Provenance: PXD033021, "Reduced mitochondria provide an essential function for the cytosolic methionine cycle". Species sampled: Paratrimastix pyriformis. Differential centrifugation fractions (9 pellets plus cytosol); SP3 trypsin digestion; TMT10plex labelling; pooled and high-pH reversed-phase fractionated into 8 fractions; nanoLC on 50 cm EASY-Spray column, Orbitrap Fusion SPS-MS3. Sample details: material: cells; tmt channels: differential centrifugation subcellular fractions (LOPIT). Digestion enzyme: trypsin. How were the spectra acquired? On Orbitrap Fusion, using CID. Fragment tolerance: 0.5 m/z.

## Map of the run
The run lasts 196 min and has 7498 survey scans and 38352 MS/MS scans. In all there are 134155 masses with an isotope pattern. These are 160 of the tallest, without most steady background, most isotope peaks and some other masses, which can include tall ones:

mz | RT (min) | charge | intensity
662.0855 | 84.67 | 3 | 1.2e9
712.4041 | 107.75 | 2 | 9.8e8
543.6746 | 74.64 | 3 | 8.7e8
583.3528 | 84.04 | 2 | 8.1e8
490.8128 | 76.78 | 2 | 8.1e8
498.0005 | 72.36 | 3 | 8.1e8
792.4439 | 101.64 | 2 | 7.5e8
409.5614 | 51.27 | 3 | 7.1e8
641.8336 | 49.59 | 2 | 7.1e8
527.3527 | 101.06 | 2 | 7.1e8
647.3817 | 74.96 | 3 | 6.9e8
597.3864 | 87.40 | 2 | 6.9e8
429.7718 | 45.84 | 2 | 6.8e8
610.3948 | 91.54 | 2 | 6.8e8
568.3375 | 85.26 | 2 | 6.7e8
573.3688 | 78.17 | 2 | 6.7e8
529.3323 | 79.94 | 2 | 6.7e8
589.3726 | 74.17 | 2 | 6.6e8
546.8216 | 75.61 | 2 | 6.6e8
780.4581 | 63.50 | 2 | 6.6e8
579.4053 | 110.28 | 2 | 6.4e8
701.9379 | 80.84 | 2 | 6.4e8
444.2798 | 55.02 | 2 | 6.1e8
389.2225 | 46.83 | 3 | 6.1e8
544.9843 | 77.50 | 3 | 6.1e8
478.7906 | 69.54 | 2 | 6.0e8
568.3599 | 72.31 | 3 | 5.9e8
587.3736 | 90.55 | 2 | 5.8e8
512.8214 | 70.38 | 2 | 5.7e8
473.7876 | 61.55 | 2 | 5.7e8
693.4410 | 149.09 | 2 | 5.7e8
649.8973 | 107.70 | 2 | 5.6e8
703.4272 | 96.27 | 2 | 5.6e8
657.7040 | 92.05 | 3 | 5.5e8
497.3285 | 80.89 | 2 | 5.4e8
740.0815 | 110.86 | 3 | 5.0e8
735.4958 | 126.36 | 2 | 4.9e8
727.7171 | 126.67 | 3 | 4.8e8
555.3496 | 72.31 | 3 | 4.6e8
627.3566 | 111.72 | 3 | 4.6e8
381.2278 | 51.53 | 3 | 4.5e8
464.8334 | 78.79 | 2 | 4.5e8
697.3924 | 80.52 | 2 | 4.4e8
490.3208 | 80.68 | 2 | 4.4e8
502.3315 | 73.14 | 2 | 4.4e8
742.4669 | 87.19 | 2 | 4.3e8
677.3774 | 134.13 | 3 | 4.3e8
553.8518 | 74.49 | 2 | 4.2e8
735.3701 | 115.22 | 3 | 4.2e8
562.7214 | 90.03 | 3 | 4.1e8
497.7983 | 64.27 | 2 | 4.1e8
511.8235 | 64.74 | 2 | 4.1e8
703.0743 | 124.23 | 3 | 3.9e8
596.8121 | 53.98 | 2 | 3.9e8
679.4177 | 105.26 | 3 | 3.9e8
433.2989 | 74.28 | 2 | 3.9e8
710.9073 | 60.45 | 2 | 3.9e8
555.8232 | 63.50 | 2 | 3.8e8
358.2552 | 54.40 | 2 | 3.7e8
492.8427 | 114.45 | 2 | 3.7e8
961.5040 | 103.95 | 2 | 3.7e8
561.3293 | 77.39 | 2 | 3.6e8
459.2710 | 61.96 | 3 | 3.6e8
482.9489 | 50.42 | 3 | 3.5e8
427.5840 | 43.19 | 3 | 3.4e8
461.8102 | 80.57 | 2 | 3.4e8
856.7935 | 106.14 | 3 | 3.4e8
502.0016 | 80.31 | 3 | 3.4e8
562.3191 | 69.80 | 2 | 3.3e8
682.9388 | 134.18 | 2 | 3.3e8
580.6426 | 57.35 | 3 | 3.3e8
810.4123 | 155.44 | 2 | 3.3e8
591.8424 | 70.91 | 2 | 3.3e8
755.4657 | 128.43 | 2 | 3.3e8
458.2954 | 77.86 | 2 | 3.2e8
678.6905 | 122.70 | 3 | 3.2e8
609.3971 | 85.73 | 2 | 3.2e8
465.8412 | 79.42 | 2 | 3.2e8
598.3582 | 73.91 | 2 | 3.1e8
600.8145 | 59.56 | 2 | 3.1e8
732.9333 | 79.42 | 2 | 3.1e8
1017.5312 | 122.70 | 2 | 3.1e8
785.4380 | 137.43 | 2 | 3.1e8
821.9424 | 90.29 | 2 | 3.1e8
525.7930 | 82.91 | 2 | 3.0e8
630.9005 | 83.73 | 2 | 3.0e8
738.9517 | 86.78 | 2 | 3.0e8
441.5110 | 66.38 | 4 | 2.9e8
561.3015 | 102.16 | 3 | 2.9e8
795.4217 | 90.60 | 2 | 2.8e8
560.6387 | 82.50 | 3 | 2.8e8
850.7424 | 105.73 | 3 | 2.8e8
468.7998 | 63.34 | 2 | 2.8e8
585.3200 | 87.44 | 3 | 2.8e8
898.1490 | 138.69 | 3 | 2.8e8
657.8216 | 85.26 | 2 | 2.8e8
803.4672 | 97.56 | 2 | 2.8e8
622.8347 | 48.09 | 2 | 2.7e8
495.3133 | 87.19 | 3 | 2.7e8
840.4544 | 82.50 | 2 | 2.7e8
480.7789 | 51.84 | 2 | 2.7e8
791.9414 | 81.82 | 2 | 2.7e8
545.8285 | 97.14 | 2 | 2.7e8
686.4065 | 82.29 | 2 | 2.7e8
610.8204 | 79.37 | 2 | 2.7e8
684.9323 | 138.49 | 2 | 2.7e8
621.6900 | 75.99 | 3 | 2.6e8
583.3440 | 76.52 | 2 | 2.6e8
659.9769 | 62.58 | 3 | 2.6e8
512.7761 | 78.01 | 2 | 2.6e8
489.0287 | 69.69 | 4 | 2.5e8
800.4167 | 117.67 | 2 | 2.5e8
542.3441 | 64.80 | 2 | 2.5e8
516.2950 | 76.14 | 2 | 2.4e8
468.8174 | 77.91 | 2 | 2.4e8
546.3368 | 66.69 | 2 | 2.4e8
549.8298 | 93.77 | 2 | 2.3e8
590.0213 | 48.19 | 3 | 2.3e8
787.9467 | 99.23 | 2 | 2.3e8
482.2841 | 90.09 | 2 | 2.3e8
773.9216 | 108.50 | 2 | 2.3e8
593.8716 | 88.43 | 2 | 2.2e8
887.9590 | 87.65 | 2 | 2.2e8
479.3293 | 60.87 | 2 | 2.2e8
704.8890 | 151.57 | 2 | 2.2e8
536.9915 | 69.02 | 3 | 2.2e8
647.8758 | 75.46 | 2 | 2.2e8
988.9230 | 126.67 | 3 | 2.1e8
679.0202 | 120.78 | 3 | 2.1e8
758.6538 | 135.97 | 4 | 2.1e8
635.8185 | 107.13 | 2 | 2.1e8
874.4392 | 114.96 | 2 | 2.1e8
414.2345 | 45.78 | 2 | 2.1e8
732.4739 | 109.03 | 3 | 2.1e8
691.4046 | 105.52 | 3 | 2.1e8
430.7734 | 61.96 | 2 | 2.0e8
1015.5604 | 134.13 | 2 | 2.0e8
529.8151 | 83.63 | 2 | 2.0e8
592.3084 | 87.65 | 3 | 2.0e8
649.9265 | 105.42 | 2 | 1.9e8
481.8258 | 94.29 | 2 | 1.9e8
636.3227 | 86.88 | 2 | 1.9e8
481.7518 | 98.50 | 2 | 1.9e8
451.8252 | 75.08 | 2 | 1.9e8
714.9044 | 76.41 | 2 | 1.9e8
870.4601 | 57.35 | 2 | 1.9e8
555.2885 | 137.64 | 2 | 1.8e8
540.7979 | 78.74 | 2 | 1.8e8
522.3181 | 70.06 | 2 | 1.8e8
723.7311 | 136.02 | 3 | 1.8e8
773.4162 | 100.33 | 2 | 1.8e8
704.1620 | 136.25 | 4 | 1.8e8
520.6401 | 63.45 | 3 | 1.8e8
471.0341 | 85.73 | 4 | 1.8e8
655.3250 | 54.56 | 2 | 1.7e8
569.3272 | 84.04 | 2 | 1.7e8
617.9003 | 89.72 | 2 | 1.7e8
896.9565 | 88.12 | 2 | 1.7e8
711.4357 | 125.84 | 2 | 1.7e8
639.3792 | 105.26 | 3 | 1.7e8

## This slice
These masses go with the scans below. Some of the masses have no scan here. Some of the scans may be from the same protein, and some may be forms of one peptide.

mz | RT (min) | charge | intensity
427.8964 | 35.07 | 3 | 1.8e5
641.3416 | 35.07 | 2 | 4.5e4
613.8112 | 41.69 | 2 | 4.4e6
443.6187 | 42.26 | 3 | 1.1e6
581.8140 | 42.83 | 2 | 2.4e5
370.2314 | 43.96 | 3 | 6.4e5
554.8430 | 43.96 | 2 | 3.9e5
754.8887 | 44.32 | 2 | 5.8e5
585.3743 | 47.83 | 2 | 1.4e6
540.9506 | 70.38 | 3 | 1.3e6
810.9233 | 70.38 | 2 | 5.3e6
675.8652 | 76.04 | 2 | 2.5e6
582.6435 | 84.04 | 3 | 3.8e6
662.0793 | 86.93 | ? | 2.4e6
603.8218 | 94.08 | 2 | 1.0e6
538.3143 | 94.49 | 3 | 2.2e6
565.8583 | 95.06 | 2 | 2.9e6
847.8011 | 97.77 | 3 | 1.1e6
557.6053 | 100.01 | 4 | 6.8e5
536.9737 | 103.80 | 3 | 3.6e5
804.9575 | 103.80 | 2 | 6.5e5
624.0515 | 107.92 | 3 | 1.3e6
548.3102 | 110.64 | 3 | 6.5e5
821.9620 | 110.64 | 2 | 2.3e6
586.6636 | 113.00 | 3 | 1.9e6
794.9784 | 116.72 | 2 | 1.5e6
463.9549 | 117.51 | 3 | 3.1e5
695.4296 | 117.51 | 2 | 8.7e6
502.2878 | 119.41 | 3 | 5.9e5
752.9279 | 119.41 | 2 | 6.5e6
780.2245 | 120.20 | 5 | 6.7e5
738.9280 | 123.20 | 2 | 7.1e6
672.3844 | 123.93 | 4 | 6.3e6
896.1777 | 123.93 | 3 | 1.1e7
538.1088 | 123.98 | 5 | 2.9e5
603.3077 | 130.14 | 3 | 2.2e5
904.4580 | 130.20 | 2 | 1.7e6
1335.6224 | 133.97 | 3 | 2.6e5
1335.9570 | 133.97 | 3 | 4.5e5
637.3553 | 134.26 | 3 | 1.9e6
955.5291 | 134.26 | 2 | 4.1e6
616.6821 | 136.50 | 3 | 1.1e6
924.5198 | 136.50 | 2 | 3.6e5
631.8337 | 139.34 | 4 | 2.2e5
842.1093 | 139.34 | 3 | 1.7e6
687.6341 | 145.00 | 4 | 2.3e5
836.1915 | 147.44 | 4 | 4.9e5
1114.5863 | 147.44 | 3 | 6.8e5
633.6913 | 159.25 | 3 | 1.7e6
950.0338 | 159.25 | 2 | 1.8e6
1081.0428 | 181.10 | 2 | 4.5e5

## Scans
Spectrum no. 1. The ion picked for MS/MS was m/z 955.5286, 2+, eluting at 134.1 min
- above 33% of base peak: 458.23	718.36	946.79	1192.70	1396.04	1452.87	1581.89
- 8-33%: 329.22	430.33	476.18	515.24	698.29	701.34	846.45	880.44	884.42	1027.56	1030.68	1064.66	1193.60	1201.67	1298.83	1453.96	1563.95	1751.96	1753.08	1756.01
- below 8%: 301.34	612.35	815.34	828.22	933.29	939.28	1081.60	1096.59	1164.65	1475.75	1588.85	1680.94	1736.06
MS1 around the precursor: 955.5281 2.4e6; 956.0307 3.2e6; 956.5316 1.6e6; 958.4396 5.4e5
Peptide candidates: {"[TMT6plex]-VEGPPGNALQPWLFR": "99%"}
Protein: von Willebrand factor type A domain protein (PAPYR_825, A0ABQ8UZ18)
Fragment matches: 301.34 (a1), 329.22 (b1), 430.33 (a2), 458.23 (b2), 515.24 (b3), 612.35 (b4), 698.29 (y12++), 701.34 (y5-NH3), 718.36 (y5), 846.45 (y6), 880.44 (b7), 946.79 (precursor-H2O++), 1030.68 (y8), 1064.66 (b9), 1164.65 (a10), 1192.70 (b10), 1193.60 (b10 isotope), 1201.67 (y10), 1298.83 (y11), 1396.04 (y12), 1452.87 (y13), 1453.96 (y13 isotope), 1475.75 (b12), 1563.95 (y14-H2O), 1581.89 (y14), 1588.85 (b13), 1736.06 (b14)

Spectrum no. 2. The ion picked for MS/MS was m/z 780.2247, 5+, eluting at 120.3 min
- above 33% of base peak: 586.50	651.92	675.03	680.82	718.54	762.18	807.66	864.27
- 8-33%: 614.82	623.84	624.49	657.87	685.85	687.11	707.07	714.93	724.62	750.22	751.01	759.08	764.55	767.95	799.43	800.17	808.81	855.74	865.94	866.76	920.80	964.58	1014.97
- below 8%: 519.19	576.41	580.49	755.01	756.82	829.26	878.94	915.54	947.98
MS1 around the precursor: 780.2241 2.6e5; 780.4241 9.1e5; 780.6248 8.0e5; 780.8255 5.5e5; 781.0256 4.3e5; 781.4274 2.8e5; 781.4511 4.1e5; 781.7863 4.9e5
Peptide candidates: {"[TMT6plex]-AGYRPPVAMMHNSDITSIINSEQVQSVLRPK[TMT6plex]": "90%"}
Protein: 60S ribosomal protein L4-B (PAPYR_3199, A0ABQ8UQ40)
Fragment matches: 657.87 (b16+++), 687.11 (b17+++), 707.07 (y10++), 724.62 (b18+++ or y4-H2O), 762.18 (b19+++), 807.66 (y12++), 829.26 (b21+++), 864.27 (y13++), 878.94 (b14++), 920.80 (y14++), 947.98 (b24+++), 1014.97 (y16++)

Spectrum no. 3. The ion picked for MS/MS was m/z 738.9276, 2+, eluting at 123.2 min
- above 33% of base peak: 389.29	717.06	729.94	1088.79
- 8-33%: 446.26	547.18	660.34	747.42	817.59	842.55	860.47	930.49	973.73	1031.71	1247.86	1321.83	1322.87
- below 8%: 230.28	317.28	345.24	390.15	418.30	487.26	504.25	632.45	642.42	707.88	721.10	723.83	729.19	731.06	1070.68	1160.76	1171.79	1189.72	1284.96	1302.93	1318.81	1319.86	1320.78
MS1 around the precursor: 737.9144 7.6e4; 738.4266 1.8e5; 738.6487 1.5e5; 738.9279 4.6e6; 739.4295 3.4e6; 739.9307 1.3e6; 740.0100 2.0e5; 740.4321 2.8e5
Peptide candidates: {"[TMT6plex]-SETLSLLDTLR": "99%"}
Protein: Importin subunit alpha (PAPYR_3162, A0ABQ8UMY3)
Fragment matches: 317.28 (b1), 389.29 (y3), 390.15 (y3 isotope), 418.30 (a2), 446.26 (b2), 487.26 (y4-NH3), 504.25 (y4), 547.18 (b3), 632.45 (a4), 642.42 (b4-H2O), 660.34 (b4), 729.94 (precursor-H2O++), 747.42 (b5), 817.59 (y7), 842.55 (b6-H2O), 860.47 (b6), 930.49 (y8), 973.73 (b7), 1031.71 (y9), 1070.68 (b8-H2O), 1088.79 (b8), 1160.76 (y10), 1171.79 (b9-H2O), 1189.72 (b9), 1302.93 (b10)

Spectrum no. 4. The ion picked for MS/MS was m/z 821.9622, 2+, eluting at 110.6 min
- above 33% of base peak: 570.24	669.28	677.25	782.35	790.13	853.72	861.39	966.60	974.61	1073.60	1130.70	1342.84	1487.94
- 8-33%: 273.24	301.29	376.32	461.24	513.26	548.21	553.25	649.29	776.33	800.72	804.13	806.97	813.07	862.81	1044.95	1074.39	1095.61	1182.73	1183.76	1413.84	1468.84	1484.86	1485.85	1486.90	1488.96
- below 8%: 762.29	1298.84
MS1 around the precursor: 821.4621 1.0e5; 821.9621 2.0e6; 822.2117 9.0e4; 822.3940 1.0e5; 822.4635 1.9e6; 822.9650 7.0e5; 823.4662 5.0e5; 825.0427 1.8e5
Peptide candidates: {"[TMT6plex]-AC[Carbamidomethyl]SELALVGPALGR": "99%"}
Protein: Nuclear pore complex protein (PAPYR_2969, A0ABQ8UNH9)
Fragment matches: 273.24 (a1), 301.29 (b1), 461.24 (b2), 513.26 (y5), 548.21 (b3), 553.25 (y6-NH3), 570.24 (y6), 649.29 (a4), 669.28 (y7), 677.25 (b4), 762.29 (a5), 782.35 (y8), 790.13 (b5), 813.07 (precursor-H2O++), 853.72 (y9), 861.39 (b6), 966.60 (y10), 974.61 (b7), 1073.60 (b8), 1095.61 (y11), 1130.70 (b9), 1182.73 (y12), 1183.76 (y12 isotope), 1298.84 (b11), 1342.84 (y13), 1468.84 (b13)

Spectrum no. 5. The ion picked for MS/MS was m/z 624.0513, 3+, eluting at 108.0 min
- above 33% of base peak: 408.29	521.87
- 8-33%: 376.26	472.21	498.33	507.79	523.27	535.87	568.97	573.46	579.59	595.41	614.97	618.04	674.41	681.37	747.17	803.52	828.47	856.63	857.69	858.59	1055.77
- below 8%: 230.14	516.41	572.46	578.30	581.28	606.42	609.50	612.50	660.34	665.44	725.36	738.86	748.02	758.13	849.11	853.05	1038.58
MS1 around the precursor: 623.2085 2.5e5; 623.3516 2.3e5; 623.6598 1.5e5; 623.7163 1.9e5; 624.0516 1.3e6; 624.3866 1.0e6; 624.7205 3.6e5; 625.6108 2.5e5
Peptide candidates: {"[TMT6plex]-K[TMT6plex]LDQVFGTFK[TMT6plex]": "99%"}
Protein: 60S ribosomal protein L4-B (PAPYR_3199, A0ABQ8UQ40)
Fragment matches: 376.26 (y1), 408.29 (b3++), 472.21 (b4++), 521.87 (b5++), 523.27 (y2), 595.41 (b6++), 606.42 (y3-H2O), 614.97 (b7-H2O++), 618.04 (precursor-H2O+++), 665.44 (b8-H2O++), 674.41 (b8++), 681.37 (y4), 738.86 (b9-H2O++), 828.47 (y5), 1038.58 (y7-NH3)

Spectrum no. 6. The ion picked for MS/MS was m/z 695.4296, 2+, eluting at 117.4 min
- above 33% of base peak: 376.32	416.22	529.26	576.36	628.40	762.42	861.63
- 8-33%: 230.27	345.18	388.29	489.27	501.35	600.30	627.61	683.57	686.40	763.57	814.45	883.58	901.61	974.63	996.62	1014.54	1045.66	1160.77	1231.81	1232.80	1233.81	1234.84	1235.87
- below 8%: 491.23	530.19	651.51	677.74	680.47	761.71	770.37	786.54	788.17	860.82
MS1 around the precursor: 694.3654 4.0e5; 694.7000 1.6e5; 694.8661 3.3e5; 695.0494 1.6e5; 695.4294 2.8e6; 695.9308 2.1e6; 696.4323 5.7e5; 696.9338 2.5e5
Peptide candidates: {"[TMT6plex]-DALVWSIK[TMT6plex]": "99%"}
Protein: Adaptor protein complex 1 (AP-1) (PAPYR_3422, A0ABQ8UMI6)
Fragment matches: 345.18 (b1), 376.32 (y1), 388.29 (a2), 416.22 (b2), 489.27 (y2), 501.35 (a3), 529.26 (b3), 530.19 (b3 isotope), 576.36 (y3), 628.40 (b4), 686.40 (precursor-H2O++), 762.42 (y4), 763.57 (y4 isotope), 786.54 (a5), 814.45 (b5), 861.63 (y5), 883.58 (b6-H2O), 901.61 (b6), 974.63 (y6), 996.62 (b7-H2O), 1014.54 (b7), 1045.66 (y7)

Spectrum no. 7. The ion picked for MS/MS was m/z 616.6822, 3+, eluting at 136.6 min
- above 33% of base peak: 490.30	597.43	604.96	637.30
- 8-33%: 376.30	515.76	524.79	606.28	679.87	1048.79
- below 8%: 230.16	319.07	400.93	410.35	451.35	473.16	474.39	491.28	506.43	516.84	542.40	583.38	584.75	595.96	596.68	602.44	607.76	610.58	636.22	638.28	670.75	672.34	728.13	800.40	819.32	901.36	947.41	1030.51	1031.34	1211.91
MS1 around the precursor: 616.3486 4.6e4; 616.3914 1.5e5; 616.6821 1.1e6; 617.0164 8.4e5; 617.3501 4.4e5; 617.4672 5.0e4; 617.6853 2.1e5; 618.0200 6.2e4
Peptide candidates: {"[TMT6plex]-LVETFQTYFNK[TMT6plex]": "99%"}
Protein: Adaptor protein complex 1 (AP-1) (PAPYR_3422, A0ABQ8UMI6)
Fragment matches: 376.30 (y1), 410.35 (b5++), 451.35 (y5++), 473.16 (y2-NH3), 474.39 (b6++), 490.30 (y2), 491.28 (y2 isotope), 515.76 (y6++ or b7-H2O++), 524.79 (b7++), 597.43 (b8-H2O++), 606.28 (b8++), 637.30 (y3), 638.28 (y3 isotope), 672.34 (b4), 679.87 (b9++), 800.40 (y4), 819.32 (b5), 901.36 (y5), 947.41 (b6), 1030.51 (b7-H2O), 1031.34 (b7-H2O isotope), 1048.79 (b7)

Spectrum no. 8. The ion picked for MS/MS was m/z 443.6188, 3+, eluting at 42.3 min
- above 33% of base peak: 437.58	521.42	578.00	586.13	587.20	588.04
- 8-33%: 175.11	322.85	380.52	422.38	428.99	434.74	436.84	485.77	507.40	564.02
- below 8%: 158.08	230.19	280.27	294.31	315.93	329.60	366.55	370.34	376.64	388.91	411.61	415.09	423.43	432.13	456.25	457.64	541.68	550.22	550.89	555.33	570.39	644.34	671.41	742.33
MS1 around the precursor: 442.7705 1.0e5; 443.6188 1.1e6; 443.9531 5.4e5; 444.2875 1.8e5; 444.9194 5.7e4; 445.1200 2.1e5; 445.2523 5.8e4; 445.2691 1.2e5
Peptide candidates: {"[TMT6plex]-K[TMT6plex]ATNPAIR": "99%"}
Protein: 60S ribosomal protein L4-B (PAPYR_3199, A0ABQ8UQ40)
Fragment matches: 158.08 (y1-NH3), 175.11 (y1), 294.31 (b1++), 380.52 (b3++), 456.25 (y4), 485.77 (b5++), 521.42 (b6++), 570.39 (y5), 578.00 (b7++), 587.20 (b1), 671.41 (y6), 742.33 (y7)

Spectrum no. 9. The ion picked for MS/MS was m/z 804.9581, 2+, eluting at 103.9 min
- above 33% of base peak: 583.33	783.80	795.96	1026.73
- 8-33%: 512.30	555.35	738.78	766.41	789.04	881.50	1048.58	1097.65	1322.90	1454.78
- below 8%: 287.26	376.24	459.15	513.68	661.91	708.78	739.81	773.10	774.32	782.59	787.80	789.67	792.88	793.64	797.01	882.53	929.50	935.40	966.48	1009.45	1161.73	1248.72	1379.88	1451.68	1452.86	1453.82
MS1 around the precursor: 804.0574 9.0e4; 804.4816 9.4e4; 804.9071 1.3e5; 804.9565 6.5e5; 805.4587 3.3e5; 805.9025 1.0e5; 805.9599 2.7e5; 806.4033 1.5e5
Peptide candidates: {"[TMT6plex]-GPQAPPTGIISWR": "99%"}
Protein: Adaptor protein complex 1 (AP-1) (PAPYR_3422, A0ABQ8UMI6)
Fragment matches: 287.26 (b1), 512.30 (b3), 555.35 (a4), 583.33 (b4), 661.91 (y12++), 795.96 (precursor-H2O++), 929.50 (y8), 935.40 (b8), 1009.45 (y9-NH3), 1026.73 (y9), 1048.58 (b9), 1097.65 (y10), 1161.73 (b10), 1248.72 (b11), 1322.90 (y12)

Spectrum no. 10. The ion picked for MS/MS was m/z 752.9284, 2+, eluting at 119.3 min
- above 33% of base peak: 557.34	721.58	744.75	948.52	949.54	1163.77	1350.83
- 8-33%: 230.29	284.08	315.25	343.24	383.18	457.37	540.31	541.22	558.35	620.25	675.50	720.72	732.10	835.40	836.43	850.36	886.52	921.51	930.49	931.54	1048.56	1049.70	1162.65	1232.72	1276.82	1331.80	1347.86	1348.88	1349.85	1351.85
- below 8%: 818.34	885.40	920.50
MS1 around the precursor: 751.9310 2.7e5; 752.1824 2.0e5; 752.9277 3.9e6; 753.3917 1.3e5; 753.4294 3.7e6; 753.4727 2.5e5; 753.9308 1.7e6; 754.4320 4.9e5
Peptide candidates: {"[TMT6plex]-LNYQSLPWVR": "90%"}
Protein: Adaptor protein complex 1 (AP-1) (PAPYR_3422, A0ABQ8UMI6)
Fragment matches: 315.25 (a1), 343.24 (b1), 457.37 (b2), 540.31 (y4-NH3), 557.34 (y4), 620.25 (b3), 744.75 (precursor-NH3++), 818.34 (b5-NH3), 835.40 (b5), 885.40 (y7), 920.50 (a6), 930.49 (b6-H2O), 931.54 (b6-NH3), 948.52 (b6), 1048.56 (y8), 1162.65 (y9)

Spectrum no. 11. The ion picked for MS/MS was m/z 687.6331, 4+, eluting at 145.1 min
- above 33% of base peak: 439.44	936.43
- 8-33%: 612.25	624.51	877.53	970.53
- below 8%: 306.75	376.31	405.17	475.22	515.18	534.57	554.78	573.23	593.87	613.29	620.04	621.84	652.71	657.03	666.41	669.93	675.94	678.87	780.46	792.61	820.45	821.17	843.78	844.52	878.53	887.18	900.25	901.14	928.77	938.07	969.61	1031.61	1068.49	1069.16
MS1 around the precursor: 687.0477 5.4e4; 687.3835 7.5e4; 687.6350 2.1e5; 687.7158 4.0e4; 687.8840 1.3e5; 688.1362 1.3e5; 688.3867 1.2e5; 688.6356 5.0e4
Peptide candidates: {"[TMT6plex]-ETLLYQMGLAEAHLAPPAPGGLLR": "90%"}
Protein: Nuclear pore complex protein (PAPYR_2969, A0ABQ8UNH9)
Fragment matches: 439.44 (y9++), 515.18 (y5), 573.23 (b3), 612.25 (y6), 780.46 (y8), 820.45 (y17++), 877.53 (y9), 878.53 (y9 isotope), 936.43 (b15++), 1031.61 (y20++), 1068.49 (b18++)

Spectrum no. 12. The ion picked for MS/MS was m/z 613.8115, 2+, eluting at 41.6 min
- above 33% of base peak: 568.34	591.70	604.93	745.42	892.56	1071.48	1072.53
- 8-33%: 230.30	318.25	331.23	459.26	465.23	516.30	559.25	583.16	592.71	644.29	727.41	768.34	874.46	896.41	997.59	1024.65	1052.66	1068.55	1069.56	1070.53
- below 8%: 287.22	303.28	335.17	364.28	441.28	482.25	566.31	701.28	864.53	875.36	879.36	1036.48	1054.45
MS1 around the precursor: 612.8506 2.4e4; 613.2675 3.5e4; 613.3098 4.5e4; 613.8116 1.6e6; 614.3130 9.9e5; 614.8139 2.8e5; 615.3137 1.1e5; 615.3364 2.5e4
Peptide candidates: {"[TMT6plex]-TQGQTFC[Carbamidomethyl]R": "99%"}
Protein: Protein MAK16 homolog (PAPYR_2647, A0ABQ8URN0)
Fragment matches: 303.28 (a1), 331.23 (b1), 335.17 (y2), 441.28 (b2-H2O), 459.26 (b2), 465.23 (y3-NH3), 482.25 (y3), 516.30 (b3), 566.31 (y4-NH3), 583.16 (y4), 604.93 (precursor-H2O++), 644.29 (b4), 727.41 (b5-H2O), 745.42 (b5), 768.34 (y6), 864.53 (a6), 874.46 (b6-H2O), 879.36 (y7-NH3), 892.56 (b6), 896.41 (y7)

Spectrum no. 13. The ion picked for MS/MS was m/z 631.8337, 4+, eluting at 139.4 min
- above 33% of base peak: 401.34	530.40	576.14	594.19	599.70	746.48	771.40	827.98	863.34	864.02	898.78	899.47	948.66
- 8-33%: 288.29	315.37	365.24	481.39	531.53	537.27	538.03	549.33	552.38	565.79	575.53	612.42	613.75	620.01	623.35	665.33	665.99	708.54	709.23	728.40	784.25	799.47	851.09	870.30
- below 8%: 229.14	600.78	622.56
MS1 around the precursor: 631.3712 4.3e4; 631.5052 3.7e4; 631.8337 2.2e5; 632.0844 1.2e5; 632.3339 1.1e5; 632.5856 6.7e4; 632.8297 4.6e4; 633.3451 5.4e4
Peptide candidates: {"[TMT6plex]-NNANQDAFGHDGAIAAVVELLR": "99%"}
Protein: Importin subunit alpha (PAPYR_3162, A0ABQ8UMY3)
Fragment matches: 288.29 (y2), 315.37 (y5++), 401.34 (y3), 530.40 (y4), 531.53 (y4 isotope), 612.42 (y5-NH3), 613.75 (y12++), 665.99 (y19+++), 728.40 (y6), 771.40 (b5 or b13++), 799.47 (y7), 827.98 (b14++), 863.34 (b15++), 898.78 (b16++), 948.66 (b17++)

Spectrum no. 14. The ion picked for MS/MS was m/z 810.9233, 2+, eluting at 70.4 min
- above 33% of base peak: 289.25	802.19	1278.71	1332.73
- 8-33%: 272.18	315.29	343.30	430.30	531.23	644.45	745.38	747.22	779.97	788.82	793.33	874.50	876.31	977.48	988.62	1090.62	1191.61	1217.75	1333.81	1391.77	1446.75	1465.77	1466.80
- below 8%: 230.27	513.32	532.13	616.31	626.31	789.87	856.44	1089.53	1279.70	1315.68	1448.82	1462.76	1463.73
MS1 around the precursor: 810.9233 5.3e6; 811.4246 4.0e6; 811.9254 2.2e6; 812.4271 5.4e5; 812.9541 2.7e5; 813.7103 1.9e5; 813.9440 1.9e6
Peptide candidates: {"[TMT6plex]-ISTLTENTQDNR": "99%"}
Protein: Importin subunit alpha (PAPYR_3162, A0ABQ8UMY3)
Fragment matches: 272.18 (y2-NH3), 289.25 (y2), 315.29 (a1), 343.30 (b1), 430.30 (b2), 513.32 (b3-H2O), 531.23 (b3), 532.13 (b3 isotope), 616.31 (y5-NH3), 626.31 (b4-H2O), 644.45 (b4), 745.38 (b5), 747.22 (y6), 802.19 (precursor-H2O++), 856.44 (b6-H2O), 874.50 (b6), 876.31 (y7), 977.48 (y8), 988.62 (b7), 1089.53 (b8), 1090.62 (y9), 1191.61 (y10), 1217.75 (b9), 1278.71 (y11), 1279.70 (y11 isotope), 1315.68 (b10-NH3), 1332.73 (b10), 1333.81 (b10 isotope), 1446.75 (b11)

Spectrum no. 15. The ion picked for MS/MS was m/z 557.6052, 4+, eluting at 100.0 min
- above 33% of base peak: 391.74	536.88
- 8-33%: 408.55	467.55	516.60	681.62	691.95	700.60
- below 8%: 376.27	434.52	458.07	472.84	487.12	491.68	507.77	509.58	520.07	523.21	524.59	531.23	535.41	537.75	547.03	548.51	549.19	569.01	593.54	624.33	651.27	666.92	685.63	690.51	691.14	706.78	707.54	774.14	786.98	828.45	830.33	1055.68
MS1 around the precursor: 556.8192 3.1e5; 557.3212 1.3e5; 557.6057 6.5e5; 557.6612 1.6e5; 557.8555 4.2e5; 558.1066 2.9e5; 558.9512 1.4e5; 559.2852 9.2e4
Peptide candidates: {"[TMT6plex]-K[TMT6plex]LDQVFGTFK[TMT6plex]K[TMT6plex]": "90%"}
Protein: 60S ribosomal protein L4-B (PAPYR_3199, A0ABQ8UQ40)
Fragment matches: 376.27 (y1), 408.55 (b3++), 520.07 (y5++), 593.54 (y6++), 700.60 (b2)

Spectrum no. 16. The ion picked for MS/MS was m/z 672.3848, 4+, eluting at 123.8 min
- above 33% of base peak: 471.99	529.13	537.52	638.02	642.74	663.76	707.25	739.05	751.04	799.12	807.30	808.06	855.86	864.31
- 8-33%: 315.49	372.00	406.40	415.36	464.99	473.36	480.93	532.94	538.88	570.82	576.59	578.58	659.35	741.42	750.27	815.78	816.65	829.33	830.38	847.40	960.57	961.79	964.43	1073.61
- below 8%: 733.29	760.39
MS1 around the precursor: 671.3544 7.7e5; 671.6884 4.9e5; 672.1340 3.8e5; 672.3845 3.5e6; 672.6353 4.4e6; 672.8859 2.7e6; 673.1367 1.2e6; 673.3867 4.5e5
Against scan 2, the neutral mass is about 1210.58 Da lighter. Recurring here: that scan's y10++ and y13++. Moved by the same mass, divided by the ion's charge: that scan's y14++ to 315.49 (y3++ here).
Peptide candidates: {"[TMT6plex]-NSDITSIINSEQVQSVLRPK[TMT6plex]": "99%"}
Protein: 60S ribosomal protein L4-B (PAPYR_3199, A0ABQ8UQ40)
Fragment matches: 315.49 (y3++), 372.00 (y4++), 464.99 (y6++), 471.99 (y10+++), 473.36 (y2), 529.13 (y7++ or b3-NH3), 538.88 (y12+++), 576.59 (y13+++), 578.58 (y8++), 638.02 (b10++), 659.35 (b4), 707.25 (y10++), 741.42 (y11-H2O++), 750.27 (y11++), 760.39 (b5), 807.30 (y12++ or b13-H2O++), 815.78 (b13++), 829.33 (b6-H2O), 830.38 (b6-H2O isotope), 847.40 (b6), 864.31 (y13++), 960.57 (b7), 1073.61 (b8)

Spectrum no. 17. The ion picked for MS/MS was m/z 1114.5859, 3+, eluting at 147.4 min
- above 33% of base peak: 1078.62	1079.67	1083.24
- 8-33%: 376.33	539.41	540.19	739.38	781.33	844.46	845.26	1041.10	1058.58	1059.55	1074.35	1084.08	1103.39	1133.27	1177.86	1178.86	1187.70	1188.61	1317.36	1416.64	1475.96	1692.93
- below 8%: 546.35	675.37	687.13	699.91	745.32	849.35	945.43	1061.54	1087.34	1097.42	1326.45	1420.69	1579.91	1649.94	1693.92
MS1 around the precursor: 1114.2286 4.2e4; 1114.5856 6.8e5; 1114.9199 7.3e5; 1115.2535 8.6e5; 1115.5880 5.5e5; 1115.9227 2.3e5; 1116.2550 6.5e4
Peptide candidates: {"[TMT6plex]-DTVAEVTLEQTYLNDNEVPIETVYK[TMT6plex]": "99%"}
Protein: von Willebrand factor type A domain protein (PAPYR_825, A0ABQ8UZ18)
Fragment matches: 376.33 (y1), 539.41 (y2), 739.38 (y4), 745.32 (b5), 781.33 (b12-H2O++), 844.46 (b6), 945.43 (b7), 1058.58 (b8), 1059.55 (b8 isotope), 1061.54 (y7-NH3), 1078.62 (y7), 1079.67 (y7 isotope), 1083.24 (b17++), 1177.86 (y8), 1178.86 (y8 isotope), 1187.70 (b9), 1188.61 (b9 isotope), 1416.64 (b11), 1420.69 (y10), 1579.91 (b12), 1649.94 (y12), 1692.93 (b13), 1693.92 (b13 isotope)

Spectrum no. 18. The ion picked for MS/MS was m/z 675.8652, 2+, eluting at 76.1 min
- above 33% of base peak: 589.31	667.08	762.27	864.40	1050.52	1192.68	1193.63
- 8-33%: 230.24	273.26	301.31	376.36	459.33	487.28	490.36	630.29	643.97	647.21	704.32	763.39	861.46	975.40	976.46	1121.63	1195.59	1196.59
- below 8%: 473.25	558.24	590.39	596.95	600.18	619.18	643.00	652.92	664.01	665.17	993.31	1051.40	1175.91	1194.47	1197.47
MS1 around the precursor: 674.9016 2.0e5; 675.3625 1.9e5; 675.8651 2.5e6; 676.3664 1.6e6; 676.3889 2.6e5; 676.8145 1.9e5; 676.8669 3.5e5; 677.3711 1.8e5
Peptide candidates: {"[TMT6plex]-AWC[Carbamidomethyl]DVNK[TMT6plex]": "99%"}
Protein: Uncharacterized protein (PAPYR_10404, A0ABQ8U614)
Fragment matches: 273.26 (a1), 301.31 (b1), 376.36 (y1), 459.33 (a2), 473.25 (y2-NH3), 487.28 (b2), 490.36 (y2), 589.31 (y3), 590.39 (y3 isotope), 619.18 (a3), 630.29 (b3-NH3), 647.21 (b3), 667.08 (precursor-H2O++), 704.32 (y4), 762.27 (b4), 763.39 (b4 isotope), 861.46 (b5), 864.40 (y5), 975.40 (b6), 1050.52 (y6), 1051.40 (y6 isotope)

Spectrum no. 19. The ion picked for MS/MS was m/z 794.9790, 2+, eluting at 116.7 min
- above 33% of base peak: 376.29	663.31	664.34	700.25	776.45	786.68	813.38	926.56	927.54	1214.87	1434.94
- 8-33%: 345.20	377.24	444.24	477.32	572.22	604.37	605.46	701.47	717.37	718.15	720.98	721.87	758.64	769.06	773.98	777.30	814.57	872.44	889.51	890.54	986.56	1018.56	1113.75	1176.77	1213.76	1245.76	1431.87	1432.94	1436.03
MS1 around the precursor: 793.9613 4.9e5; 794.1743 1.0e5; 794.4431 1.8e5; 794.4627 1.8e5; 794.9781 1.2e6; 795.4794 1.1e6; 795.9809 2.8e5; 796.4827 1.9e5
Peptide candidates: {"[TMT6plex]-AIC[Carbamidomethyl]NLAILDK[TMT6plex]": "60%", "another sequence or form": "40%"}
Protein: Importin subunit alpha (PAPYR_3162, A0ABQ8UMY3), if the peptide is right
Fragment matches: 376.29 (y1), 377.24 (y1 isotope), 604.37 (y3), 717.37 (y4), 872.44 (b6), 1213.76 (b9)

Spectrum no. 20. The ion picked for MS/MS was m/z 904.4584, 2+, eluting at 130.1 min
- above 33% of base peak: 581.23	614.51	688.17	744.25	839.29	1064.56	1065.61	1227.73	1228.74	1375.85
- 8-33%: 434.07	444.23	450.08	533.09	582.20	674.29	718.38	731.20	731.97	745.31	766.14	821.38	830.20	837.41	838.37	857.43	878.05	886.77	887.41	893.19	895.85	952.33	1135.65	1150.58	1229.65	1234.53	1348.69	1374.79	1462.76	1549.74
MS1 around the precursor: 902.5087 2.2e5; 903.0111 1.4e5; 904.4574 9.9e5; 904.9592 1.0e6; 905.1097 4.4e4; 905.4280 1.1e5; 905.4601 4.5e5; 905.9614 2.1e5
Peptide candidates: {"[TMT6plex]-NTTQYNLYFSSQI": "99%"}
Protein: cAMP-dependent protein kinase type I regulatory subunit (PAPYR_9210, A0ABQ8UAK6)
Fragment matches: 434.07 (y4), 581.23 (y5), 582.20 (y5 isotope), 674.29 (b4), 744.25 (y6), 745.31 (y6 isotope), 837.41 (b5), 838.37 (b5 isotope), 857.43 (y7), 1064.56 (b7), 1227.73 (b8), 1374.79 (b9)

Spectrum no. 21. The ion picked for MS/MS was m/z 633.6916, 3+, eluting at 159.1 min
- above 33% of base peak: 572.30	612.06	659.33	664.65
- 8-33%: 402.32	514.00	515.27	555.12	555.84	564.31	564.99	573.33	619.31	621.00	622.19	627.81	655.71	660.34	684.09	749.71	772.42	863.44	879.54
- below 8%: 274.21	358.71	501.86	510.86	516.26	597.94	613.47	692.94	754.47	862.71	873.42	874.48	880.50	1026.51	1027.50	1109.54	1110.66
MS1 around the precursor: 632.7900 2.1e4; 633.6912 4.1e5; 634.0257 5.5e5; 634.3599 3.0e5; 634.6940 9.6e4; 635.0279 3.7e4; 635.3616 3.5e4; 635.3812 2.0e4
Peptide candidates: {"[TMT6plex]-FEIPYFTLSGIQVR": "99%"}
Protein: Adaptor protein complex 1 (AP-1) (PAPYR_3422, A0ABQ8UMI6)
Fragment matches: 274.21 (y2), 358.71 (b4++), 402.32 (y3), 501.86 (y9-H2O++), 510.86 (y9++), 515.27 (y4), 516.26 (y4 isotope), 564.31 (b7++), 572.30 (y5), 573.33 (y5 isotope), 612.06 (b8-H2O++), 619.31 (b3), 621.00 (b8++), 627.81 (precursor-H2O+++), 659.33 (y6), 660.34 (y6 isotope), 664.65 (b9++), 684.09 (b10-H2O++), 692.94 (b10++), 749.71 (b11++), 754.47 (y7-H2O), 772.42 (y7), 863.44 (b13++), 873.42 (y8), 879.54 (b5), 880.50 (b5 isotope), 1026.51 (b6), 1109.54 (b7-H2O)

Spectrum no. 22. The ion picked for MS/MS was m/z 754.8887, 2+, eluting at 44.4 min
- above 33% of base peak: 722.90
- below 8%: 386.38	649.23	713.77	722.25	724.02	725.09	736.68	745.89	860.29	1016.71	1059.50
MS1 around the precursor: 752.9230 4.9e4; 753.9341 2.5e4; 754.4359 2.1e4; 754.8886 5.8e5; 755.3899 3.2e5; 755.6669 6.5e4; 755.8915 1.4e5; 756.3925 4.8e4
Peptide candidates: {"[TMT6plex]-GVGAM[Oxidation]AQGVGSSSR": "60%", "another sequence or form": "40%"}
Protein: Adaptor protein complex 1 (AP-1) (PAPYR_3422, A0ABQ8UMI6), if the peptide is right
Fragment matches: 745.89 (precursor-H2O++)

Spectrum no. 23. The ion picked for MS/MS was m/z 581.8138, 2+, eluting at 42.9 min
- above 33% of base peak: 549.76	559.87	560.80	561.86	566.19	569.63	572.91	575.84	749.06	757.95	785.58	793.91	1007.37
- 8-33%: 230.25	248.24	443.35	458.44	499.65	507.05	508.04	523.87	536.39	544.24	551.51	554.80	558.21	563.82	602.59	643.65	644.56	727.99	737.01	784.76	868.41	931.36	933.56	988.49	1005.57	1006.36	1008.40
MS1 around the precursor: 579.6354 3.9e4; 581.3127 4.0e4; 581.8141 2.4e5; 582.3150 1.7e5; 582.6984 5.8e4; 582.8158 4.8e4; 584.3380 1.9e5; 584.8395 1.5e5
Peptide candidates: {"[TMT6plex]-GGVTQC[Carbamidomethyl]VGR": "90%"}
Protein: cAMP-dependent protein kinase type I regulatory subunit (PAPYR_9210, A0ABQ8UAK6)
Fragment matches: 443.35 (b3), 544.24 (b4), 572.91 (precursor-H2O++), 931.36 (b7), 988.49 (b8)

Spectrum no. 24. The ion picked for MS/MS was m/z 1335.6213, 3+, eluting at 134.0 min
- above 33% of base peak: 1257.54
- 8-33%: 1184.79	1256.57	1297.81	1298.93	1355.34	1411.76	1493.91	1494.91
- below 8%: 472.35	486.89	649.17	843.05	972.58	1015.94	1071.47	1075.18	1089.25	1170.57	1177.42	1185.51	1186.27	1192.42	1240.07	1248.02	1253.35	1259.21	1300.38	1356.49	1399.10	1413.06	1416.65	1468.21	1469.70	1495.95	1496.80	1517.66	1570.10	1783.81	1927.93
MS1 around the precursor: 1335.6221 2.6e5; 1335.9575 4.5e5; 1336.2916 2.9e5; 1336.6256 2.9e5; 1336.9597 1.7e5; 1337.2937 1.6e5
Peptide candidates: {"[TMT6plex]-SQANNVEVIIPVPPDC[Carbamidomethyl]DSPDTEC[Carbamidomethyl]SIGSC[Carbamidomethyl]VYAPER": "90%"}
Protein: Adaptor protein complex 1 (AP-1) (PAPYR_3422, A0ABQ8UMI6)
Fragment matches: 472.35 (y4), 486.89 (b7++), 972.58 (b7), 1184.79 (b9), 1256.57 (y22++), 1297.81 (b10), 1298.93 (b10 isotope), 1493.91 (b12), 1494.91 (b12 isotope), 1517.66 (y27++), 1927.93 (y17)

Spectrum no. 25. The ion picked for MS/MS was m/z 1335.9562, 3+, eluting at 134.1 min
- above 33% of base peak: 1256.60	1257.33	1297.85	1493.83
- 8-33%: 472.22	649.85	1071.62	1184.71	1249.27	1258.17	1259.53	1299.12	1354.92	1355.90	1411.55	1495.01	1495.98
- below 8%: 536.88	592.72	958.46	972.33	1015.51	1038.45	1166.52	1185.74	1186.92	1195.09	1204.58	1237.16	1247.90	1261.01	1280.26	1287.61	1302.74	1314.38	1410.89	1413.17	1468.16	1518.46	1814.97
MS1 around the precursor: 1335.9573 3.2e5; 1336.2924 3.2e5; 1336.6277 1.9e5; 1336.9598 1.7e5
Peptide candidates: {"[TMT6plex]-SQANNVEVIIPVPPDC[Carbamidomethyl]DSPDTEC[Carbamidomethyl]SIGSC[Carbamidomethyl]VYAPER isolated at M+1": "60%", "another sequence or form": "40%"}
Protein: Adaptor protein complex 1 (AP-1) (PAPYR_3422, A0ABQ8UMI6), if the peptide is right
Fragment matches: 472.22 (y4), 649.85 (b10++), 972.33 (b7), 1038.45 (y9), 1071.62 (b8), 1184.71 (b9), 1185.74 (b9 isotope), 1256.60 (y22++), 1297.85 (b10), 1354.92 (y24++), 1411.55 (y25++), 1493.83 (b12), 1495.01 (b12 isotope)

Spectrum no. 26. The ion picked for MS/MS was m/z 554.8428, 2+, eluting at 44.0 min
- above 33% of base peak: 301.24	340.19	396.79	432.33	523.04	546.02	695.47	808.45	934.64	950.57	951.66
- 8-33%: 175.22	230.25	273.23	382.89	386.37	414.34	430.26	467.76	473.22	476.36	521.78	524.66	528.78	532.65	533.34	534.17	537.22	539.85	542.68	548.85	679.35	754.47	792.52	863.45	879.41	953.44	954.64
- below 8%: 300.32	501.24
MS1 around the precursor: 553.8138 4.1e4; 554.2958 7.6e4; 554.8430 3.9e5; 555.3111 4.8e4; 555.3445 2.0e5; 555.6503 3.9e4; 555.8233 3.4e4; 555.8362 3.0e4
Peptide candidates: {"[TMT6plex]-ALHQLAAR": "99%"}
Protein: von Willebrand factor type A domain protein (PAPYR_825, A0ABQ8UZ18)
Fragment matches: 175.22 (y1), 273.23 (a1), 300.32 (y3-NH3), 301.24 (b1), 340.19 (b4++), 386.37 (a2), 396.79 (b5++), 414.34 (b2), 430.26 (y4), 432.33 (b6++), 533.34 (b3-H2O), 546.02 (precursor-H2O++), 679.35 (b4), 695.47 (y6), 792.52 (b5), 808.45 (y7), 863.45 (b6), 934.64 (b7)

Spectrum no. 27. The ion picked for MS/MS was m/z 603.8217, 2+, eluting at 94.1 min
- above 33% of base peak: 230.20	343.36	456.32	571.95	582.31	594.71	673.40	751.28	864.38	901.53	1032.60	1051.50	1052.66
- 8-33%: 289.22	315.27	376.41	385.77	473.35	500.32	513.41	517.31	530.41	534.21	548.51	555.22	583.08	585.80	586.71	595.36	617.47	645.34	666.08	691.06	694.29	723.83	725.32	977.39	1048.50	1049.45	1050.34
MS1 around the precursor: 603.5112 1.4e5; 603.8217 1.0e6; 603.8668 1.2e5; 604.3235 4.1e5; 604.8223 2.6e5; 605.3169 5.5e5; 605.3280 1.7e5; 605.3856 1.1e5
Peptide candidates: {"[TMT6plex]-LLGC[Carbamidomethyl]PMMR": "95%"}
Protein: Importin subunit alpha (PAPYR_3162, A0ABQ8UMY3)
Fragment matches: 289.22 (y2-NH3), 315.27 (a1), 343.36 (b1), 376.41 (y6++), 456.32 (b2), 513.41 (b3), 534.21 (y4), 594.71 (precursor-H2O++), 673.40 (b4), 694.29 (y5), 751.28 (y6), 864.38 (y7), 901.53 (b6), 1032.60 (b7)

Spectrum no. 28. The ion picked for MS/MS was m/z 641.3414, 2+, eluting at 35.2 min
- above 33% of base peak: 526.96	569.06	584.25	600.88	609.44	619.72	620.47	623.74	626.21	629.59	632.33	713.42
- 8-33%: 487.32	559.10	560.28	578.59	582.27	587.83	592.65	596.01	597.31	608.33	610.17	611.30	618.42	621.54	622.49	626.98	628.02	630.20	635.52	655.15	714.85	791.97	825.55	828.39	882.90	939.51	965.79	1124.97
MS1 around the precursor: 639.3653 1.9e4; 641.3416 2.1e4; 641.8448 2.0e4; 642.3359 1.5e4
Peptide candidates: {"[TMT6plex]-SHDGEALPAR": "99%"}
Protein: Uncharacterized protein (PAPYR_4280, A0ABQ8UM73)
Fragment matches: 526.96 (y5), 569.06 (b3), 608.33 (b4-H2O), 626.21 (b4), 632.33 (precursor-H2O++), 713.42 (y7), 828.39 (y8), 939.51 (b7)

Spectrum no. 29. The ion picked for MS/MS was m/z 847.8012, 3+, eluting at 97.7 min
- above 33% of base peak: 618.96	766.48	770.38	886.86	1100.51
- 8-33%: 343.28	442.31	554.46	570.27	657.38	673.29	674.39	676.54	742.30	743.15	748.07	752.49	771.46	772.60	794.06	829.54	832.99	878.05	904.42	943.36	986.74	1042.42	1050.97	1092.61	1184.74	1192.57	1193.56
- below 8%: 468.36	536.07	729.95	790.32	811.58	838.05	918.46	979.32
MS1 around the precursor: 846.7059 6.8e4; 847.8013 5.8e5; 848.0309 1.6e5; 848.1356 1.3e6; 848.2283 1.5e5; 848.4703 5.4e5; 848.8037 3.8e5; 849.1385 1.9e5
Peptide candidates: {"[TMT6plex]-LVQSLPPPEDETAPPRPEALR": "99%"}
Protein: Nuclear pore complex protein (PAPYR_2969, A0ABQ8UNH9)
Fragment matches: 343.28 (b1), 442.31 (b2), 468.36 (y8++), 554.46 (y10++), 570.27 (b3), 618.96 (y11++), 657.38 (b4), 676.54 (y12++), 752.49 (b5-H2O), 770.38 (b5), 771.46 (b5 isotope), 838.05 (y15++), 886.86 (y16++), 918.46 (y8-NH3), 943.36 (y17++), 979.32 (b16++), 986.74 (y18++), 1050.97 (y19++), 1100.51 (y20++)

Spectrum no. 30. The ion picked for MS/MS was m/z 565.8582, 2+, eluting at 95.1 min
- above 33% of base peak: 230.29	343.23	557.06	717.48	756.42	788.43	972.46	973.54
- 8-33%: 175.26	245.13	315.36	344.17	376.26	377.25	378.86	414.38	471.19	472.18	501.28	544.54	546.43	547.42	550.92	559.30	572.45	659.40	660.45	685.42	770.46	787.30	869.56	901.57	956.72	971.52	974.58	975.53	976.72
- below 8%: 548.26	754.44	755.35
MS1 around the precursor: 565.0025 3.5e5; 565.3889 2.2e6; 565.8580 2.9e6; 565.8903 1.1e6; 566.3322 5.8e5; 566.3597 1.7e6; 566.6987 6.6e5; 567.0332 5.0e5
Peptide candidates: {"[TMT6plex]-LASALALSR": "99%"}
Protein: Nuclear pore complex protein (PAPYR_2969, A0ABQ8UNH9)
Fragment matches: 175.26 (y1), 245.13 (y2-NH3), 315.36 (a1), 343.23 (b1), 414.38 (b2), 501.28 (b3), 557.06 (precursor-H2O++), 559.30 (y5), 572.45 (b4), 685.42 (b5), 717.48 (y7), 756.42 (b6), 770.46 (y8-H2O), 788.43 (y8), 869.56 (b7), 956.72 (b8)

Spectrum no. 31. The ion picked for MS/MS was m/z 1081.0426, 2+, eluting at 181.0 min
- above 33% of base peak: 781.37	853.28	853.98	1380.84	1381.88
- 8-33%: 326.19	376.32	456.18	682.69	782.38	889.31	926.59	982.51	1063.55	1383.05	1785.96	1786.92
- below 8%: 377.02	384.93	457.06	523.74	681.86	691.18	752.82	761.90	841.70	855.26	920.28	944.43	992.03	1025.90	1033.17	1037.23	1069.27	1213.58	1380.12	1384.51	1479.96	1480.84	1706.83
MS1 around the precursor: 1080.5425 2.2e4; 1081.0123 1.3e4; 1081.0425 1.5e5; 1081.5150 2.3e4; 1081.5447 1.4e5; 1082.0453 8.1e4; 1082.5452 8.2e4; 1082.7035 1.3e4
Peptide candidates: not identified

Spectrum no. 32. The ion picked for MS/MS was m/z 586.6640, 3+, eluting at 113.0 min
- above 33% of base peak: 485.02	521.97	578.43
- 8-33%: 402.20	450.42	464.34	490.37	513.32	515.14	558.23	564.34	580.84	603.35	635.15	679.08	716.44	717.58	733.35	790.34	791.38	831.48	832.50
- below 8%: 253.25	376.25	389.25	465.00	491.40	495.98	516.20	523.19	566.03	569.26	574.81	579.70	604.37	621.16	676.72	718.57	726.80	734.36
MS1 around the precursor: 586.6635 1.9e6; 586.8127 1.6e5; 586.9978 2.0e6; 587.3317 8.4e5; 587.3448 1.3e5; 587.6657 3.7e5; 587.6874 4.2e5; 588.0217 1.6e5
Peptide candidates: {"[TMT6plex]-GDLAFGHDLITTLR": "99%"}
Protein: Uncharacterized protein (PAPYR_10404, A0ABQ8U614)
Fragment matches: 389.25 (y3), 402.20 (b2), 464.34 (b7++), 485.02 (y8++), 490.37 (y4), 491.40 (y4 isotope), 513.32 (y9++), 515.14 (b3), 516.20 (b3 isotope), 521.97 (b8++), 578.43 (b9++), 580.84 (precursor-H2O+++), 603.35 (y5), 604.37 (y5 isotope), 635.15 (b10++), 679.08 (y12++), 716.44 (y6), 717.58 (y6 isotope), 733.35 (b5), 734.36 (b5 isotope), 790.34 (b6), 791.38 (b6 isotope), 831.48 (y7), 832.50 (y7 isotope)

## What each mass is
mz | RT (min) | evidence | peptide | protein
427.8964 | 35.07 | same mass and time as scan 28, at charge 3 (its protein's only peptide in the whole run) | [TMT6plex]-SHDGEALPAR | Uncharacterized protein (A0ABQ8UM73) (rests on one peptide)
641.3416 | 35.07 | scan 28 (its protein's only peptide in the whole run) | [TMT6plex]-SHDGEALPAR | Uncharacterized protein (A0ABQ8UM73) (rests on one peptide)
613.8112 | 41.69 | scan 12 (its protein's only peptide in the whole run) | [TMT6plex]-TQGQTFC[Carbamidomethyl]R | Protein MAK16 homolog (A0ABQ8URN0) (rests on one peptide)
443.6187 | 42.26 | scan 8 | [TMT6plex]-K[TMT6plex]ATNPAIR | 60S ribosomal protein L4-B (A0ABQ8UQ40)
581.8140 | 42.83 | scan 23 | [TMT6plex]-GGVTQC[Carbamidomethyl]VGR | cAMP-dependent protein kinase type I regulatory subunit (A0ABQ8UAK6)
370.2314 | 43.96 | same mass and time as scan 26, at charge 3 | [TMT6plex]-ALHQLAAR | von Willebrand factor type A domain protein (A0ABQ8UZ18)
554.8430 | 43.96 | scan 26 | [TMT6plex]-ALHQLAAR | von Willebrand factor type A domain protein (A0ABQ8UZ18)
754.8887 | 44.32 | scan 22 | [TMT6plex]-GVGAM[Oxidation]AQGVGSSSR (uncertain) | Adaptor protein complex 1 (AP-1) (A0ABQ8UMI6), if the peptide is right
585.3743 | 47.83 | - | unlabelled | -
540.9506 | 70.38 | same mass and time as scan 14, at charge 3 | [TMT6plex]-ISTLTENTQDNR | Importin subunit alpha (A0ABQ8UMY3)
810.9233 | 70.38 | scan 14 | [TMT6plex]-ISTLTENTQDNR | Importin subunit alpha (A0ABQ8UMY3)
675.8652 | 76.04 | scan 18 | [TMT6plex]-AWC[Carbamidomethyl]DVNK[TMT6plex] | Uncharacterized protein (A0ABQ8U614)
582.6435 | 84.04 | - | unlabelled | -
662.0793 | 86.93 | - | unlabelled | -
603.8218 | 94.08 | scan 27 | [TMT6plex]-LLGC[Carbamidomethyl]PMMR | Importin subunit alpha (A0ABQ8UMY3)
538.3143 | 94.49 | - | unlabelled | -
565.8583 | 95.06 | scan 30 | [TMT6plex]-LASALALSR | Nuclear pore complex protein (A0ABQ8UNH9)
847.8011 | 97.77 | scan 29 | [TMT6plex]-LVQSLPPPEDETAPPRPEALR | Nuclear pore complex protein (A0ABQ8UNH9)
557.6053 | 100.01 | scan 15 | [TMT6plex]-K[TMT6plex]LDQVFGTFK[TMT6plex]K[TMT6plex] | 60S ribosomal protein L4-B (A0ABQ8UQ40)
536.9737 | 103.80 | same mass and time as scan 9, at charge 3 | [TMT6plex]-GPQAPPTGIISWR | Adaptor protein complex 1 (AP-1) (A0ABQ8UMI6)
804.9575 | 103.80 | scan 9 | [TMT6plex]-GPQAPPTGIISWR | Adaptor protein complex 1 (AP-1) (A0ABQ8UMI6)
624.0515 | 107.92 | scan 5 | [TMT6plex]-K[TMT6plex]LDQVFGTFK[TMT6plex] | 60S ribosomal protein L4-B (A0ABQ8UQ40)
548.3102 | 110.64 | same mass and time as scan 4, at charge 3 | [TMT6plex]-AC[Carbamidomethyl]SELALVGPALGR | Nuclear pore complex protein (A0ABQ8UNH9)
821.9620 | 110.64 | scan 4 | [TMT6plex]-AC[Carbamidomethyl]SELALVGPALGR | Nuclear pore complex protein (A0ABQ8UNH9)
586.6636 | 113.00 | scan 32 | [TMT6plex]-GDLAFGHDLITTLR | Uncharacterized protein (A0ABQ8U614)
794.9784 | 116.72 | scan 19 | [TMT6plex]-AIC[Carbamidomethyl]NLAILDK[TMT6plex] (uncertain) | Importin subunit alpha (A0ABQ8UMY3), if the peptide is right
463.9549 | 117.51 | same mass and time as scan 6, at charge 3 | [TMT6plex]-DALVWSIK[TMT6plex] | Adaptor protein complex 1 (AP-1) (A0ABQ8UMI6)
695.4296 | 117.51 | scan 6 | [TMT6plex]-DALVWSIK[TMT6plex] | Adaptor protein complex 1 (AP-1) (A0ABQ8UMI6)
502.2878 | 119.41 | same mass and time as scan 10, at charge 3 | [TMT6plex]-LNYQSLPWVR | Adaptor protein complex 1 (AP-1) (A0ABQ8UMI6)
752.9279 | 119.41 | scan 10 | [TMT6plex]-LNYQSLPWVR | Adaptor protein complex 1 (AP-1) (A0ABQ8UMI6)
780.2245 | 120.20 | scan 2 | [TMT6plex]-AGYRPPVAMMHNSDITSIINSEQVQSVLRPK[TMT6plex] | 60S ribosomal protein L4-B (A0ABQ8UQ40)
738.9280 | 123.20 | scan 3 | [TMT6plex]-SETLSLLDTLR | Importin subunit alpha (A0ABQ8UMY3)
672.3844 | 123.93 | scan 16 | [TMT6plex]-NSDITSIINSEQVQSVLRPK[TMT6plex] | 60S ribosomal protein L4-B (A0ABQ8UQ40)
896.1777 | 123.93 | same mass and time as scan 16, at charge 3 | [TMT6plex]-NSDITSIINSEQVQSVLRPK[TMT6plex] | 60S ribosomal protein L4-B (A0ABQ8UQ40)
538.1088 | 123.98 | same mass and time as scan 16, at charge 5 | [TMT6plex]-NSDITSIINSEQVQSVLRPK[TMT6plex] | 60S ribosomal protein L4-B (A0ABQ8UQ40)
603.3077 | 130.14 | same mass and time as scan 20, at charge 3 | [TMT6plex]-NTTQYNLYFSSQI | cAMP-dependent protein kinase type I regulatory subunit (A0ABQ8UAK6)
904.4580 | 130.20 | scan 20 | [TMT6plex]-NTTQYNLYFSSQI | cAMP-dependent protein kinase type I regulatory subunit (A0ABQ8UAK6)
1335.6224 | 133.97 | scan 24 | [TMT6plex]-SQANNVEVIIPVPPDC[Carbamidomethyl]DSPDTEC[Carbamidomethyl]SIGSC[Carbamidomethyl]VYAPER | Adaptor protein complex 1 (AP-1) (A0ABQ8UMI6)
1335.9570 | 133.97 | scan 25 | [TMT6plex]-SQANNVEVIIPVPPDC[Carbamidomethyl]DSPDTEC[Carbamidomethyl]SIGSC[Carbamidomethyl]VYAPER isolated at M+1 (uncertain) | Adaptor protein complex 1 (AP-1) (A0ABQ8UMI6), if the peptide is right
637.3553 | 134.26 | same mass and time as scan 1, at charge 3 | [TMT6plex]-VEGPPGNALQPWLFR | von Willebrand factor type A domain protein (A0ABQ8UZ18)
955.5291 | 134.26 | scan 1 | [TMT6plex]-VEGPPGNALQPWLFR | von Willebrand factor type A domain protein (A0ABQ8UZ18)
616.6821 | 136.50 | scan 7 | [TMT6plex]-LVETFQTYFNK[TMT6plex] | Adaptor protein complex 1 (AP-1) (A0ABQ8UMI6)
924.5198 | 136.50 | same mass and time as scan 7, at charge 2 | [TMT6plex]-LVETFQTYFNK[TMT6plex] | Adaptor protein complex 1 (AP-1) (A0ABQ8UMI6)
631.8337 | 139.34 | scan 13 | [TMT6plex]-NNANQDAFGHDGAIAAVVELLR | Importin subunit alpha (A0ABQ8UMY3)
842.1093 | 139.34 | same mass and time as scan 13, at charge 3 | [TMT6plex]-NNANQDAFGHDGAIAAVVELLR | Importin subunit alpha (A0ABQ8UMY3)
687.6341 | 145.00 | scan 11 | [TMT6plex]-ETLLYQMGLAEAHLAPPAPGGLLR | Nuclear pore complex protein (A0ABQ8UNH9)
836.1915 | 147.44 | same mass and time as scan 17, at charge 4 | [TMT6plex]-DTVAEVTLEQTYLNDNEVPIETVYK[TMT6plex] | von Willebrand factor type A domain protein (A0ABQ8UZ18)
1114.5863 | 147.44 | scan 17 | [TMT6plex]-DTVAEVTLEQTYLNDNEVPIETVYK[TMT6plex] | von Willebrand factor type A domain protein (A0ABQ8UZ18)
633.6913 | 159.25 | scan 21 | [TMT6plex]-FEIPYFTLSGIQVR | Adaptor protein complex 1 (AP-1) (A0ABQ8UMI6)
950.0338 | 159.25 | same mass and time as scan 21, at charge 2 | [TMT6plex]-FEIPYFTLSGIQVR | Adaptor protein complex 1 (AP-1) (A0ABQ8UMI6)
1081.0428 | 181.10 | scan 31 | unlabelled | -

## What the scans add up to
- Scans 1, 17 and 26: 3 peptides of von Willebrand factor type A domain protein (PAPYR_825, A0ABQ8UZ18). These scans cover residues 29-53, 259-273 and 608-615 of its 768 residues.
- Scans 2, 5, 8, 15 and 16: 5 peptides of 60S ribosomal protein L4-B (PAPYR_3199, A0ABQ8UQ40). These scans cover residues 845-855 and 861-899 of its 936 residues.
- Scans 3, 13, 14 and 27: 4 peptides of Importin subunit alpha (PAPYR_3162, A0ABQ8UMY3). These scans cover residues 38-49, 90-111, 199-206 and 461-471 of its 513 residues. Scan 19 may belong here too.
- Scans 4, 11, 29 and 30: 4 peptides of Nuclear pore complex protein (PAPYR_2969, A0ABQ8UNH9). These scans cover residues 580-593, 673-681 and 1248-1292 of its 1393 residues.
- Scans 6, 7, 9, 10, 21 and 24: 6 peptides of Adaptor protein complex 1 (AP-1) (PAPYR_3422, A0ABQ8UMI6). These scans cover residues 86-96, 148-160, 317-358, 393-406 and 415-424 of its 474 residues. Scans 22 and 25 may belong here too.
- Scans 18 and 32: 2 peptides of Uncharacterized protein (PAPYR_10404, A0ABQ8U614). These scans cover residues 95-108 and 428-434 of its 579 residues.
- Scans 20 and 23: 2 peptides of cAMP-dependent protein kinase type I regulatory subunit (PAPYR_9210, A0ABQ8UAK6). These scans cover residues 200-208 and 384-396 of its 396 residues.